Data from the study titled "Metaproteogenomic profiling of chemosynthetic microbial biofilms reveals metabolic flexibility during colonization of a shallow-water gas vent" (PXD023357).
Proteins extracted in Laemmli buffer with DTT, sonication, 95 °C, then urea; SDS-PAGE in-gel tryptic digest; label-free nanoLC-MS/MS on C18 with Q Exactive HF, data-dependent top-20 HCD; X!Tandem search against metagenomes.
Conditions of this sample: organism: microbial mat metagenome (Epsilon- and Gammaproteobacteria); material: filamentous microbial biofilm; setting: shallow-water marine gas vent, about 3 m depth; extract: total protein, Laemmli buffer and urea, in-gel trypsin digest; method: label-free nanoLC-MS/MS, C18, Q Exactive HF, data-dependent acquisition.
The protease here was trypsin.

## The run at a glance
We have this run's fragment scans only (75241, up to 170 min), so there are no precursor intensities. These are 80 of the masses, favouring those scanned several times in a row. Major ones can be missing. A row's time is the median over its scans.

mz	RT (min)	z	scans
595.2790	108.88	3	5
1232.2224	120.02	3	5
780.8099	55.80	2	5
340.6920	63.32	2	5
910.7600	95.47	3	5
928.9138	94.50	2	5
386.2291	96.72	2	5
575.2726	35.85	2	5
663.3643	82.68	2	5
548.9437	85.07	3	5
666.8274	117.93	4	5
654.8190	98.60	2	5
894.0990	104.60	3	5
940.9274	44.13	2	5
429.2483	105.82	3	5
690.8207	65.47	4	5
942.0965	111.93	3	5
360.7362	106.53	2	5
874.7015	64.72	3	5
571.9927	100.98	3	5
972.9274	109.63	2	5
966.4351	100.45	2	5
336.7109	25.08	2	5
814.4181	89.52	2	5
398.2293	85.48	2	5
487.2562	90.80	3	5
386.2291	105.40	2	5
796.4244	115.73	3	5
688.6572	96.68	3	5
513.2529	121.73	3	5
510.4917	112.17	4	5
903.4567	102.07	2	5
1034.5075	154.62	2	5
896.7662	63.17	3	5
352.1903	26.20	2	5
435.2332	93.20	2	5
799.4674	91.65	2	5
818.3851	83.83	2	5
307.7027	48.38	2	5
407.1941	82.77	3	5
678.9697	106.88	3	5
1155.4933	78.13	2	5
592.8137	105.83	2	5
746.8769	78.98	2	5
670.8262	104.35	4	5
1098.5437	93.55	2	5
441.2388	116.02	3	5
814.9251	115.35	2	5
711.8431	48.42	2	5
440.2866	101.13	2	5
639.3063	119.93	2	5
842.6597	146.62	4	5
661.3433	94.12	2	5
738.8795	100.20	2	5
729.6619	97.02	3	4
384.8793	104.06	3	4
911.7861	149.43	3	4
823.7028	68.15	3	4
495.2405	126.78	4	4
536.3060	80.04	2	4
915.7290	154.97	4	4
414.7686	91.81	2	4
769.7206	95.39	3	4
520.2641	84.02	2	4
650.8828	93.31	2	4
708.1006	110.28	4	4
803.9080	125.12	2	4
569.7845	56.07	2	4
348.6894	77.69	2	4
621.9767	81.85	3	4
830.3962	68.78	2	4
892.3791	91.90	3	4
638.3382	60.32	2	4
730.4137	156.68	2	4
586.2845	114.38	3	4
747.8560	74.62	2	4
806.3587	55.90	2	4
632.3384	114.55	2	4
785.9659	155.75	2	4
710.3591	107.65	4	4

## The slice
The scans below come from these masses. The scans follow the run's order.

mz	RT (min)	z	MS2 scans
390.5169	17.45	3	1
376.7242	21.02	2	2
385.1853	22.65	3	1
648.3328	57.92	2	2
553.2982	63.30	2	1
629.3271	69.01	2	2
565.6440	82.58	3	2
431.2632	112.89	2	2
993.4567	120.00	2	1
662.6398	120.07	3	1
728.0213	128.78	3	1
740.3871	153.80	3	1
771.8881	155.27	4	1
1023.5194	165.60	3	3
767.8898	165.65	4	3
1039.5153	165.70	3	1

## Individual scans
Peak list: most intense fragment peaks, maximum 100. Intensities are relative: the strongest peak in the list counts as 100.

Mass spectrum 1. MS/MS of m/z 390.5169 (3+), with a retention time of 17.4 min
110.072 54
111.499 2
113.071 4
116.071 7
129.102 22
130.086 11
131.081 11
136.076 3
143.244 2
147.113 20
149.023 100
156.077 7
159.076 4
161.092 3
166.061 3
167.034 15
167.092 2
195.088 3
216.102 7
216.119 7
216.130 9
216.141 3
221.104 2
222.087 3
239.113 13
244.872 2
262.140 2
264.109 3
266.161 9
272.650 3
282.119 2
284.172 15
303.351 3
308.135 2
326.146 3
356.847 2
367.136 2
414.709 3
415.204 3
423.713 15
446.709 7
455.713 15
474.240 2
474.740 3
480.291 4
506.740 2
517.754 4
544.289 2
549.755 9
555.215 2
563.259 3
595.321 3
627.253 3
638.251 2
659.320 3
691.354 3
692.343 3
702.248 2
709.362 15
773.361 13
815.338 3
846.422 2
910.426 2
Putative peptide: ASTHNDM[+15.9949]IHK [0.99]
Matched peaks: {"immonium H": 110.07, "y1-H2O": 129.10, "y1-NH3": 130.09, "a2": 131.08, "y1": 147.11, "b2": 159.08, "y2-H2O": 266.16, "y4 2+": 272.65, "y2": 284.17, "int STH-H2O": 308.14, "int STH": 326.15, "int HND": 367.14, "y7-CH4SO 2+": 423.71, "y7-H2O 2+": 446.71, "y7 2+": 455.71, "y4-CH4SO": 480.29, "y9-CH4SO 2+": 517.75, "y4": 544.29, "y9 2+": 549.76, "y5-CH4SO": 595.32, "y5": 659.32, "y6-CH4SO": 709.36, "y6": 773.36, "y7-CH4SO": 846.42, "y7": 910.43}

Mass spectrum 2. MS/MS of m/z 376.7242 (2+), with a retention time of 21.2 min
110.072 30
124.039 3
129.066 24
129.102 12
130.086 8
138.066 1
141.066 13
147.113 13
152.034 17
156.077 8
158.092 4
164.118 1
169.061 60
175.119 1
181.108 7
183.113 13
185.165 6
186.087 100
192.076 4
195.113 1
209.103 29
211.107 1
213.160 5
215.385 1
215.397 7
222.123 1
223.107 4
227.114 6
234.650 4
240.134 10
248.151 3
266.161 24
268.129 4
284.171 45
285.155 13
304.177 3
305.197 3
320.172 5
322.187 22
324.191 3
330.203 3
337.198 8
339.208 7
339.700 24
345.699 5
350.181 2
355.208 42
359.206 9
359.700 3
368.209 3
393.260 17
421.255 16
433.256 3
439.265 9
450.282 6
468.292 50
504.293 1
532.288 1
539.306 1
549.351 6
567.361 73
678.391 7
Putative peptide: GQVLAHK [0.80]
Matched peaks: {"immonium H": 110.07, "y1-H2O": 129.10, "y1-NH3": 130.09, "y1": 147.11, "a2": 158.09, "b2-NH3": 169.06, "int AH-CO": 181.11, "int VL-CO": 185.17, "b2": 186.09, "int AH": 209.10, "int VL": 213.16, "y4 2+": 234.65, "y2-H2O": 266.16, "b3-NH3": 268.13, "y2": 284.17, "b3": 285.16, "int LAH": 322.19, "y3-H2O": 337.20, "y6-NH3 2+": 339.70, "y3": 355.21, "precursor-NH3 2+": 368.21, "int VLAH": 421.26, "y4-H2O": 450.28, "y4": 468.29, "y5": 567.36, "y6-NH3": 678.39}

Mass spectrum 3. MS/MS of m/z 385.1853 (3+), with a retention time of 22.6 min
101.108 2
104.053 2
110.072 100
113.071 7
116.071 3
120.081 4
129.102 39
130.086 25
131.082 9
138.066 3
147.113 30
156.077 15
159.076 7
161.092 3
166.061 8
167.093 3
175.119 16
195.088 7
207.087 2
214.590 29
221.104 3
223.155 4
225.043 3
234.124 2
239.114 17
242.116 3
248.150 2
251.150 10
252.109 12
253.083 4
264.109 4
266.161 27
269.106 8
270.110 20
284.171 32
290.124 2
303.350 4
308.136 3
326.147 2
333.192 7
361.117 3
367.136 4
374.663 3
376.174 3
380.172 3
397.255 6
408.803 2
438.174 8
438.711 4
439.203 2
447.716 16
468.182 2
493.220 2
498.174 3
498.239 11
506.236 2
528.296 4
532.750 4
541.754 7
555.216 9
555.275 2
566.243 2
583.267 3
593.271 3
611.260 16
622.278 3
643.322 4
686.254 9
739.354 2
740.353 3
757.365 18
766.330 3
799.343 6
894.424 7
Against scan 1, this peptide measures about 15.99 Da lighter. Shared peaks include scan 1's b2, y1 and y2. Moved by the same mass, divided by the ion's charge: scan 1's y4 to 528.30, y5 to 643.32, y6 to 757.37, y7 to 894.42, y7 2+ to 447.72.
Putative peptide: ASTHNDMIHK [0.99]
Matched peaks: {"immonium K": 101.11, "immonium M": 104.05, "immonium H": 110.07, "y1-H2O": 129.10, "y1-NH3": 130.09, "a2": 131.08, "y1": 147.11, "b2": 159.08, "int TH-H2O": 221.10, "int IH-CO": 223.16, "int TH": 239.11, "b3-H2O": 242.12, "int IH": 251.15, "int HN": 252.11, "y2-H2O": 266.16, "y2": 284.17, "int STH-H2O": 308.14, "int STH": 326.15, "int NDM": 361.12, "int HND": 367.14, "y3": 397.26, "y7-H2O 2+": 438.71, "y7-NH3 2+": 439.20, "y7 2+": 447.72, "int THND": 468.18, "b5-H2O": 493.22, "int HNDM": 498.17, "y8 2+": 498.24, "y4": 528.30, "y9-H2O 2+": 532.75, "y9 2+": 541.75, "y5": 643.32, "y6-H2O": 739.35, "y6": 757.37, "y7": 894.42}

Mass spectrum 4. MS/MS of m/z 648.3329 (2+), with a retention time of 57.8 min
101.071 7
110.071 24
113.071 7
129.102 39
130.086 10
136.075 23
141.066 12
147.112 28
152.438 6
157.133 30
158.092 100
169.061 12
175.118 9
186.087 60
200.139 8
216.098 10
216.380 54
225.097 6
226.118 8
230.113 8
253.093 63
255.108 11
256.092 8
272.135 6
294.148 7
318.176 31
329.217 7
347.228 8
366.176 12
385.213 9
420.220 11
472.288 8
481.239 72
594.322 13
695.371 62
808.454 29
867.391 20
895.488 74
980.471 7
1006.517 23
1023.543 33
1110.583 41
Putative peptide: NASQSITIYGNK [0.99]
Matched peaks: {"immonium Q": 101.07, "y1-H2O": 129.10, "y1-NH3": 130.09, "immonium Y": 136.08, "y1": 147.11, "a2": 158.09, "b2-NH3": 169.06, "b2": 186.09, "int SQ": 216.10, "b3-H2O": 255.11, "b3-NH3": 256.09, "y3": 318.18, "y4": 481.24, "y5": 594.32, "y6": 695.37, "y7": 808.45, "y8": 895.49, "y9-NH3": 1006.52, "y9": 1023.54, "y10": 1110.58}

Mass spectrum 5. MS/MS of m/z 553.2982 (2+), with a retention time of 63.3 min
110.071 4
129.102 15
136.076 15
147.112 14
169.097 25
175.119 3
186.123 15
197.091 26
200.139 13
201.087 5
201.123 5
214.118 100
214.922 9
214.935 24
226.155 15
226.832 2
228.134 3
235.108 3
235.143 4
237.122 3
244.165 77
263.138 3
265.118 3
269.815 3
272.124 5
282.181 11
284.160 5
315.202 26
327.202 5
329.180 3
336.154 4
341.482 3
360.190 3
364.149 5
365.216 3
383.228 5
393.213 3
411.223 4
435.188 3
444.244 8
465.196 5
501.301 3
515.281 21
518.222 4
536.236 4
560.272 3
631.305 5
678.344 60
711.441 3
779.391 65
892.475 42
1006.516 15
Putative peptide: VNLTYAEAPK [0.99]
Matched peaks: {"y1-H2O": 129.10, "immonium Y": 136.08, "y1": 147.11, "int AP": 169.10, "a2": 186.12, "b2-NH3": 197.09, "int NL-CO": 200.14, "int AE": 201.09, "b2": 214.12, "y2-H2O": 226.16, "int NL": 228.13, "int YA": 235.11, "int TY-CO": 237.12, "y2": 244.17, "int TY": 265.12, "int AEA": 272.12, "y3": 315.20, "b3": 327.20, "int NLT": 329.18, "int TYA": 336.15, "int YAE": 364.15, "b4-NH3": 411.22, "int YAEA": 435.19, "y4": 444.24, "int TYAE": 465.20, "y5": 515.28, "y6": 678.34, "y7": 779.39, "y8": 892.48, "y9": 1006.52}

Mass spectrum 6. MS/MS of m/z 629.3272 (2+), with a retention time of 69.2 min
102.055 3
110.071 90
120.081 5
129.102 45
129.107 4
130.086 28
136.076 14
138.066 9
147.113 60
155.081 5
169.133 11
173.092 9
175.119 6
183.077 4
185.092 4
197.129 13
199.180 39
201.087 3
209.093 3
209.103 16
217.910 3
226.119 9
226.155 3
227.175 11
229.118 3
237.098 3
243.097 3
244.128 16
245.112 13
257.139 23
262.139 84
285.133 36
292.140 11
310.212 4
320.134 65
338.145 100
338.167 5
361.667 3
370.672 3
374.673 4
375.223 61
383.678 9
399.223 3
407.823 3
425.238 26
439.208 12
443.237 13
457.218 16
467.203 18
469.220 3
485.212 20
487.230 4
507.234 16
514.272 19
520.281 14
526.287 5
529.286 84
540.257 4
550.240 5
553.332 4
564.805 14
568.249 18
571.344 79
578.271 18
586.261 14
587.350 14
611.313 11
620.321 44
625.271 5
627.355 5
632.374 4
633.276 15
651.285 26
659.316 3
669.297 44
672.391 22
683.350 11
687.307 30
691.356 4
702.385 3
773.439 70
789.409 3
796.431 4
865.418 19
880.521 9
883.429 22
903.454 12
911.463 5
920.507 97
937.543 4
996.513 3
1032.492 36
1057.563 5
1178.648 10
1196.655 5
Putative peptide: not identified

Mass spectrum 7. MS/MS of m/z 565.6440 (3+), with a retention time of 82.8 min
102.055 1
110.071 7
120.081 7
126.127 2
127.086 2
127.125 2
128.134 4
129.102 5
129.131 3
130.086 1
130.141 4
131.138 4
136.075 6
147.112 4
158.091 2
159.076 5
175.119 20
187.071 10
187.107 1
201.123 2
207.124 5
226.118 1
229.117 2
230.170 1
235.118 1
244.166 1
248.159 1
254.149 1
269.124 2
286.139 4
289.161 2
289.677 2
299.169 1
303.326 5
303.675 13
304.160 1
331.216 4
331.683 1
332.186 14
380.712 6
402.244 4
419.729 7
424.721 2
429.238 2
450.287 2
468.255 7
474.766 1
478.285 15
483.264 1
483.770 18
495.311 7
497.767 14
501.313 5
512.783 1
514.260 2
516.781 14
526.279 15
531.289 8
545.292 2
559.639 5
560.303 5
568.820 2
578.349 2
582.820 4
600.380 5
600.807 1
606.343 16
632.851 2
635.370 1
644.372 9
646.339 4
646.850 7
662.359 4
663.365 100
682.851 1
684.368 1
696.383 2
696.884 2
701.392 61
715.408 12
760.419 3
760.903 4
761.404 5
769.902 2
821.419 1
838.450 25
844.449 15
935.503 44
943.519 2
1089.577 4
Putative peptide: TKTFQGPPHGIQVER [0.90]
Matched peaks: {"immonium E": 102.06, "immonium H": 110.07, "immonium F": 120.08, "y1-NH3": 158.09, "y1": 175.12, "int VE-CO": 201.12, "int PH-CO": 207.12, "int VE": 229.12, "int PH": 235.12, "int GIQ": 299.17, "y2": 304.16, "y7 2+": 419.73, "y8 2+": 468.26, "y4-NH3": 514.26, "y9 2+": 516.78, "y4": 531.29, "y10 2+": 545.29, "precursor-H2O 3+": 559.64, "y11-NH3 2+": 600.81, "y5": 644.37, "y12 2+": 682.85, "y6-NH3": 684.37, "b13 2+": 696.38, "b13 2+ isotope": 696.88, "y6": 701.39, "b14 2+": 760.90, "b14 2+ isotope": 761.40, "y7-NH3": 821.42, "y7": 838.45, "y8": 935.50, "y10": 1089.58}

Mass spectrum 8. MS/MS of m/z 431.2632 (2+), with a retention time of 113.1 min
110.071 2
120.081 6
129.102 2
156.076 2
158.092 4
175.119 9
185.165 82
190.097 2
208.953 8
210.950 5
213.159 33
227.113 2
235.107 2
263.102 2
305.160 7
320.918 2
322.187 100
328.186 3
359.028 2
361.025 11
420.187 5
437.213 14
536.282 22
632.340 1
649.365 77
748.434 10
Putative peptide: LVLVDFR [0.65]; alternatively LVIVDFR [0.30]
Matched peaks for the first candidate: {"immonium F": 120.08, "y1-NH3": 158.09, "y1": 175.12, "a2": 185.17, "b2": 213.16, "int DF-CO": 235.11, "int DF": 263.10, "y2-NH3": 305.16, "y2": 322.19, "int LVD": 328.19, "y3-NH3": 420.19, "y3": 437.21, "y4": 536.28, "y5-NH3": 632.34, "y5": 649.37, "y6": 748.43}

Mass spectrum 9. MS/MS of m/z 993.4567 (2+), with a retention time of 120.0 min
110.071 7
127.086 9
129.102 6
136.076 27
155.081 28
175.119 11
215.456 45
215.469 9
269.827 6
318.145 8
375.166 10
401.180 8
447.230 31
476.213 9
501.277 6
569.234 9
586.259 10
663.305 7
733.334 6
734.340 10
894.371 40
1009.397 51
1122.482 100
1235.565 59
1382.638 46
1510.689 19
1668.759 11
Putative peptide: GPYGTQFIIDC[+57.0215]ATDNGTR [0.99]
Matched peaks: {"a2": 127.09, "immonium Y": 136.08, "b2": 155.08, "y1": 175.12, "b3": 318.15, "b4": 375.17, "y4": 447.23, "b5": 476.21, "b6-H2O": 586.26, "y6": 663.31, "b7-H2O": 733.33, "y7": 734.34, "y8": 894.37, "y9": 1009.40, "y10": 1122.48, "y11": 1235.57, "y12": 1382.64, "y13": 1510.69, "y15": 1668.76}

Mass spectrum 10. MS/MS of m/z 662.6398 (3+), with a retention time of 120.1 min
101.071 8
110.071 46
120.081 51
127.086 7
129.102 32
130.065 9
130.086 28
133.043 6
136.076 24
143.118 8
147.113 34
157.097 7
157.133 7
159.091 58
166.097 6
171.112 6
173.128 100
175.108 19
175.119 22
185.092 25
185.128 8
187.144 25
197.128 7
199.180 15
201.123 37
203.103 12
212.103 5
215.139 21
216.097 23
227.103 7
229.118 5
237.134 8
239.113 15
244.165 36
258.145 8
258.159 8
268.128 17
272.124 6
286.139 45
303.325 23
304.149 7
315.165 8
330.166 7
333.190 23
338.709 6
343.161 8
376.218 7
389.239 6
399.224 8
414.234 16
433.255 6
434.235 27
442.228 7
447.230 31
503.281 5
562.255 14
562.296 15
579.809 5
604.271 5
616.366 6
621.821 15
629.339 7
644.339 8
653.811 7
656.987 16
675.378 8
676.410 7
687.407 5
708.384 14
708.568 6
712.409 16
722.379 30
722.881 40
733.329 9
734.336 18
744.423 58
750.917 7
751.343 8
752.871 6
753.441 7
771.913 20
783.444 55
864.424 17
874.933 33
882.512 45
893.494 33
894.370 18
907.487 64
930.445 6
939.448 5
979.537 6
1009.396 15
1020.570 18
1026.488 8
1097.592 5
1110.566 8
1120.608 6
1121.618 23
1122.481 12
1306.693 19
Same neutral mass as scan 9, in a different charge state and at about the same time. The peaks in common include scan 9's y1, y4, y7, y8, y9 and y10.
Putative peptide: GPYGTQFIIDC[+57.0215]ATDNGTR [0.99]
Matched peaks: {"immonium Q": 101.07, "immonium F": 120.08, "a2": 127.09, "immonium C(cam)": 133.04, "immonium Y": 136.08, "y1": 175.12, "y2-H2O": 258.16, "y3": 333.19, "y4": 447.23, "y5": 562.26, "b6": 604.27, "b7-H2O": 733.33, "y7": 734.34, "b7": 751.34, "b8": 864.42, "y8": 894.37, "y9": 1009.40, "y10": 1122.48}

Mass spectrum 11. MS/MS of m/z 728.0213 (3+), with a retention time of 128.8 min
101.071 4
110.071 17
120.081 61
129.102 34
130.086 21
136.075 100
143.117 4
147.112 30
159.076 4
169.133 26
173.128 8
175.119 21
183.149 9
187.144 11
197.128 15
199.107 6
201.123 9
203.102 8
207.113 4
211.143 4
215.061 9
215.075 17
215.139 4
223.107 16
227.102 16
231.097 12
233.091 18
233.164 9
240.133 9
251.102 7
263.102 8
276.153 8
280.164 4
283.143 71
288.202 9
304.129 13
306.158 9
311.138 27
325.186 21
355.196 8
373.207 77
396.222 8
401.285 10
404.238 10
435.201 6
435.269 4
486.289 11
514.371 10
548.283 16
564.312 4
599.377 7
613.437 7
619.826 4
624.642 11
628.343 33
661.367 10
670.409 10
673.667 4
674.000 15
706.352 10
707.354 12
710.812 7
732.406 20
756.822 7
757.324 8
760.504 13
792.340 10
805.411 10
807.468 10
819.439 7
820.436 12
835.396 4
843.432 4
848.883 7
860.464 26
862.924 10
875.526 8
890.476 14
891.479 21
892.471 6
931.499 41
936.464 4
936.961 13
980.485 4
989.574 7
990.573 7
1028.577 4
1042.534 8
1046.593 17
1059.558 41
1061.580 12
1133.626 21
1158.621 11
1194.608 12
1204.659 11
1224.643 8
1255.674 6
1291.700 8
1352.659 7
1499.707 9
Putative peptide: YFFDEKDMGIEHALLPEK [0.99]
Matched peaks: {"immonium H": 110.07, "immonium F": 120.08, "y1-H2O": 129.10, "y1-NH3": 130.09, "immonium Y": 136.08, "y1": 147.11, "y2": 276.15, "a2": 283.14, "b2": 311.14, "y3-H2O": 355.20, "y3": 373.21, "y7 2+": 404.24, "int HALL": 435.27, "y4": 486.29, "y5": 599.38, "y16 3+": 624.64, "y6": 670.41, "y17 3+": 673.67, "b12 2+": 756.82, "b12 2+ isotope": 757.32, "b13 2+": 792.34, "y14 2+": 805.41, "y7": 807.47, "b14 2+": 848.88, "y15 2+": 862.92, "y16 2+": 936.46}

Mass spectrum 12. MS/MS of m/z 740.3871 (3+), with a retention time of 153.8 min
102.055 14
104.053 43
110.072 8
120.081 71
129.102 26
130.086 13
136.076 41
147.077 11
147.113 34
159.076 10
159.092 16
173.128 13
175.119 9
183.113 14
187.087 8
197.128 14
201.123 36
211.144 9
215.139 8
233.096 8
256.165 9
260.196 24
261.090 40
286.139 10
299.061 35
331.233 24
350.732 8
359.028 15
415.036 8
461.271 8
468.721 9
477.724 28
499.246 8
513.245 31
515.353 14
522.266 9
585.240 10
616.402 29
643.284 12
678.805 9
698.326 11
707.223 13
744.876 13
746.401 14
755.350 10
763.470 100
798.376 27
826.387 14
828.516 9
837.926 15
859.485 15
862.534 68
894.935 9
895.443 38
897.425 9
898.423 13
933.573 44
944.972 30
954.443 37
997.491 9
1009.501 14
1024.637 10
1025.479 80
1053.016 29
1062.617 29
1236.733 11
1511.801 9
Putative peptide: SMTGHALGAAGAMEAVFTALAIK at M+1 [0.99]
Matched peaks: {"immonium E": 102.06, "immonium M": 104.05, "immonium H": 110.07, "immonium F": 120.08, "y1-H2O": 129.10, "y1-NH3": 130.09, "y1": 147.11, "int TG": 159.08, "int MT": 233.10, "int ALA": 256.17, "y2": 260.20, "int ME": 261.09, "y3": 331.23, "b11-H2O 2+": 468.72, "b11 2+": 477.72, "b12 2+": 513.25, "y5": 515.35, "b6": 585.24, "y6": 616.40, "b14 2+": 643.28, "b15 2+": 678.81, "b7": 698.33, "b8": 755.35, "y7": 763.47, "b9": 826.39, "y8": 862.53, "b10": 897.43, "b10 isotope": 898.42, "y9": 933.57, "b11": 954.44, "a12": 997.49, "b12": 1025.48, "y10": 1062.62}

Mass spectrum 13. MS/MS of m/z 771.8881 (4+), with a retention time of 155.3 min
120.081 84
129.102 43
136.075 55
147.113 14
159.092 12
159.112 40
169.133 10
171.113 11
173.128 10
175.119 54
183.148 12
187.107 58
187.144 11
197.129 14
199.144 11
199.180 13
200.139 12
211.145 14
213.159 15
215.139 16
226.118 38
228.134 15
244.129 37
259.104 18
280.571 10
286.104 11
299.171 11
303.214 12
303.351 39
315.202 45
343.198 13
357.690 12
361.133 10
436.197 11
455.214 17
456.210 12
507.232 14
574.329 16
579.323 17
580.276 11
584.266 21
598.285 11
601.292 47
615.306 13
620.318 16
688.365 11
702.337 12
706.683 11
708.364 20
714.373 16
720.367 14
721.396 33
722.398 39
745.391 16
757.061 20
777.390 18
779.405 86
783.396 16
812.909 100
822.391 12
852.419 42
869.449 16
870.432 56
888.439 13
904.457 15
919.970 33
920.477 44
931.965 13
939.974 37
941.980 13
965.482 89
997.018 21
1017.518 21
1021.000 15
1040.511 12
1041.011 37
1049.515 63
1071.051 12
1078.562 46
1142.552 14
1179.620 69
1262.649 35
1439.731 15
Putative peptide: VSGVSGNLSSVGSDTLANLM[+15.9949]TLWAEEFKR [0.99]
Matched peaks: {"immonium F": 120.08, "immonium W": 159.09, "a2": 159.11, "y1": 175.12, "b2": 187.11, "int TL-CO": 187.14, "int TL-H2O": 197.13, "int NL-CO": 200.14, "int TL": 215.14, "b3-H2O": 226.12, "int NL": 228.13, "b3": 244.13, "int SGN": 259.10, "int LAN": 299.17, "y2": 303.21, "a4": 315.20, "b4": 343.20, "int GSDT": 361.13, "y4": 579.32, "b7-NH3": 584.27, "b7": 601.29, "y5": 708.36, "b8": 714.37, "y11 2+": 720.37, "y12-CH4SO 2+": 745.39, "y12 2+": 777.39, "y6": 779.41, "b9-H2O": 783.40, "y13 2+": 812.91, "y14 2+": 869.45, "b10-H2O": 870.43, "b10": 888.44, "y15 2+": 919.97, "y15 2+ isotope": 920.48, "y7": 965.48, "y18-CH4SO 2+": 1017.52, "y17 2+": 1021.00, "y18-H2O 2+": 1040.51, "y18-NH3 2+": 1041.01, "y18 2+": 1049.52, "y8": 1078.56, "y20 2+": 1142.55, "y9": 1179.62, "y10-CH4SO": 1262.65, "y11": 1439.73}

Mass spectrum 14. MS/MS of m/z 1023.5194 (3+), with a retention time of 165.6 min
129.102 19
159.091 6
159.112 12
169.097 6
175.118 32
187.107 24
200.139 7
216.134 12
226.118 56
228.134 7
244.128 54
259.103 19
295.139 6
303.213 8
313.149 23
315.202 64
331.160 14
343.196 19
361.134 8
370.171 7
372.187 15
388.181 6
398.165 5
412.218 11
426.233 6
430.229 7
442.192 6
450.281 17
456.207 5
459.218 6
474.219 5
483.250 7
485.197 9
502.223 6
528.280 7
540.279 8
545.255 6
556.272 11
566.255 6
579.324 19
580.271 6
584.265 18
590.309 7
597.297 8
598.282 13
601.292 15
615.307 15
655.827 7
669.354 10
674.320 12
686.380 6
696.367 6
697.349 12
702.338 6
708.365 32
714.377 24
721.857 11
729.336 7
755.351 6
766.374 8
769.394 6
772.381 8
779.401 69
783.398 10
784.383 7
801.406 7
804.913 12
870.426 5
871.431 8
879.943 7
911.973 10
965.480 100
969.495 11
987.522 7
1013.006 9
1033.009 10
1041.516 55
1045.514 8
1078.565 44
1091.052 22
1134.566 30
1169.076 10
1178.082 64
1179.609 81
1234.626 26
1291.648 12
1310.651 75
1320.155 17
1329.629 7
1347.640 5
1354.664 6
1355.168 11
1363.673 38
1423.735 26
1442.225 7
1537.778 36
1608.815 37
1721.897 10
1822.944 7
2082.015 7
Against scan 13, the neutral mass is about 15.99 Da lighter. Recurring here: that scan's y1, y2, y4, y5, y6, y7, y8 and y9. Moved by the same mass, divided by the ion's charge: that scan's y11 to 1423.74, y12 2+ to 769.39, y13 2+ to 804.91, y15 2+ to 911.97, y17 2+ to 1013.01.
Putative peptide: VSGVSGNLSSVGSDTLANLMTLWAEEFKR [0.99]
Matched peaks: {"immonium W": 159.09, "a2": 159.11, "b2-H2O": 169.10, "y1": 175.12, "b2": 187.11, "int NL-CO": 200.14, "a3": 216.13, "b3-H2O": 226.12, "int NL": 228.13, "b3": 244.13, "int SGN": 259.10, "y2": 303.21, "a4": 315.20, "int SGVS": 331.16, "b4": 343.20, "int GSDT": 361.13, "int SGNL": 372.19, "b5-H2O": 412.22, "b5": 430.23, "y3": 450.28, "y4": 579.32, "b7-NH3": 584.27, "y9 2+": 590.31, "b7": 601.29, "y10 2+": 655.83, "a8": 686.38, "b8-H2O": 696.37, "b8-NH3": 697.35, "y5": 708.37, "b8": 714.38, "y12 2+": 769.39, "y6": 779.40, "b9-H2O": 783.40, "b9-NH3": 784.38, "b9": 801.41, "y13 2+": 804.91, "b10-H2O": 870.43, "y15 2+": 911.97, "y7": 965.48, "y16 2+": 969.50, "y17 2+": 1013.01, "y18-NH3 2+": 1033.01, "y18 2+": 1041.52, "y8": 1078.57, "y19 2+": 1091.05, "y20 2+": 1134.57, "y21-H2O 2+": 1169.08, "y21 2+": 1178.08, "y9": 1179.61, "y22 2+": 1234.63, "y23 2+": 1291.65, "y10": 1310.65, "y24 2+": 1320.16, "b15-H2O": 1329.63, "b15": 1347.64, "y25-H2O 2+": 1354.66, "y25-NH3 2+": 1355.17, "y25 2+": 1363.67, "y11": 1423.74, "y12": 1537.78, "y13": 1608.82, "y14": 1721.90, "y15": 1822.94, "y18": 2082.02}

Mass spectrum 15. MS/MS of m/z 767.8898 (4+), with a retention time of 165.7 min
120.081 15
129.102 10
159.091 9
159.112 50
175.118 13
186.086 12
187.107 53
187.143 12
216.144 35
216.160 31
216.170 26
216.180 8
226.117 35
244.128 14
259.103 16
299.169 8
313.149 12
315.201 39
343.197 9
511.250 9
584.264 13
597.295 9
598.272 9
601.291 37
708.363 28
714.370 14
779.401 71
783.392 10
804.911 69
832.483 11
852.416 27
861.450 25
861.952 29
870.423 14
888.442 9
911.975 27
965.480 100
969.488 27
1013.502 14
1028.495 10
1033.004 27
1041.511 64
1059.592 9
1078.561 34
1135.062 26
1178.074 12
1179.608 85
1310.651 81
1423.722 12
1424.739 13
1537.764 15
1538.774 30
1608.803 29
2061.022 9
The same neutral mass as scan 14, in a different charge state and at about the same time. Shared peaks include that scan's y11, y12, y13, y13 2+, y15 2+, y16 2+, y18 2+ and y21 2+.
Putative peptide: VSGVSGNLSSVGSDTLANLMTLWAEEFKR [0.99]
Matched peaks: {"immonium F": 120.08, "immonium W": 159.09, "a2": 159.11, "y1": 175.12, "int AN": 186.09, "b2": 187.11, "b3-H2O": 226.12, "b3": 244.13, "int SGN": 259.10, "int LAN": 299.17, "a4": 315.20, "b4": 343.20, "b7-NH3": 584.26, "b7": 601.29, "y5": 708.36, "b8": 714.37, "y6": 779.40, "b9-H2O": 783.39, "y13 2+": 804.91, "y14 2+": 861.45, "y14 2+ isotope": 861.95, "b10-H2O": 870.42, "b10": 888.44, "y15 2+": 911.98, "y7": 965.48, "y16 2+": 969.49, "y18-NH3 2+": 1033.00, "y18 2+": 1041.51, "y8": 1078.56, "y21 2+": 1178.07, "y9": 1179.61, "y10": 1310.65, "y11": 1423.72, "y12": 1537.76, "y13": 1608.80}

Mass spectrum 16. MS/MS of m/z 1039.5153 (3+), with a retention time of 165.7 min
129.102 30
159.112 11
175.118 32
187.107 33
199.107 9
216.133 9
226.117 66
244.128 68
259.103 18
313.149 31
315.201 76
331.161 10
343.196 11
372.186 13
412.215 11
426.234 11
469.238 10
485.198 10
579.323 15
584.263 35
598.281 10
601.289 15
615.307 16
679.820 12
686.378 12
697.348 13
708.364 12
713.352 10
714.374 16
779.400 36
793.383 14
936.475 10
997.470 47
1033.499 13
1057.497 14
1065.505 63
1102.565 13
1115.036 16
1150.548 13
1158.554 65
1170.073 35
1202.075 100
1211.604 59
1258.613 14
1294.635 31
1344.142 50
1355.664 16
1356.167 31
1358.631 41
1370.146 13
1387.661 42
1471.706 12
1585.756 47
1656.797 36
Against scan 13, the neutral mass is about 32.00 Da heavier. Recurring here: scan 13's b3, b4, b7, b8, y1, y4, y5 and y6. Moved by the same mass, divided by the ion's charge: that scan's y7 to 997.47, y9 to 1211.60, y11 to 1471.71, y12 2+ to 793.38, y18 2+ to 1065.51.
Putative peptide: VSGVSGNLSSVGSDTLANLM[+15.9949]TLW[+31.9898]AEEFKR [0.90]
Matched peaks: {"a2": 159.11, "y1": 175.12, "b2": 187.11, "a3": 216.13, "b3-H2O": 226.12, "b3": 244.13, "int SGN": 259.10, "a4": 315.20, "int SGVS": 331.16, "b4": 343.20, "int SGNL": 372.19, "b5-H2O": 412.22, "b6-H2O": 469.24, "y4": 579.32, "b7-NH3": 584.26, "b7": 601.29, "y10 2+": 679.82, "a8": 686.38, "b8-NH3": 697.35, "y5": 708.36, "b8": 714.37, "y6": 779.40, "y12 2+": 793.38, "y7": 997.47, "precursor-H2O 3+": 1033.50, "y18 2+": 1065.51, "y19 2+": 1115.04, "y20 2+": 1158.55, "y21-CH4SO 2+": 1170.07, "y21 2+": 1202.08, "y9": 1211.60, "y22 2+": 1258.61, "y10-CH4SO": 1294.64, "y24 2+": 1344.14, "y25-CH4SO 2+": 1355.66, "y25-CH4SO 2+ isotope": 1356.17, "y10": 1358.63, "y25 2+": 1387.66, "y11": 1471.71, "y12": 1585.76, "y13": 1656.80}

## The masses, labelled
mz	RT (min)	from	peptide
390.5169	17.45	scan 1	ASTHNDM[+15.9949]IHK
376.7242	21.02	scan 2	GQVLAHK (uncertain)
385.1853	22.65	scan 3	ASTHNDMIHK
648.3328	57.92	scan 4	NASQSITIYGNK
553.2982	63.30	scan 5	VNLTYAEAPK
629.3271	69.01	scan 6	no label
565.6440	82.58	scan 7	TKTFQGPPHGIQVER
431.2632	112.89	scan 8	LVLVDFR (I or L uncertain)
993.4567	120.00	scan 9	GPYGTQFIIDC[+57.0215]ATDNGTR
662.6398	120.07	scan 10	GPYGTQFIIDC[+57.0215]ATDNGTR
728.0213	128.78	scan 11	YFFDEKDMGIEHALLPEK
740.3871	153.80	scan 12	SMTGHALGAAGAMEAVFTALAIK at M+1
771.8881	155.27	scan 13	VSGVSGNLSSVGSDTLANLM[+15.9949]TLWAEEFKR
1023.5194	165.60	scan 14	VSGVSGNLSSVGSDTLANLMTLWAEEFKR
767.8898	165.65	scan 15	VSGVSGNLSSVGSDTLANLMTLWAEEFKR
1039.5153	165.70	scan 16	VSGVSGNLSSVGSDTLANLM[+15.9949]TLW[+31.9898]AEEFKR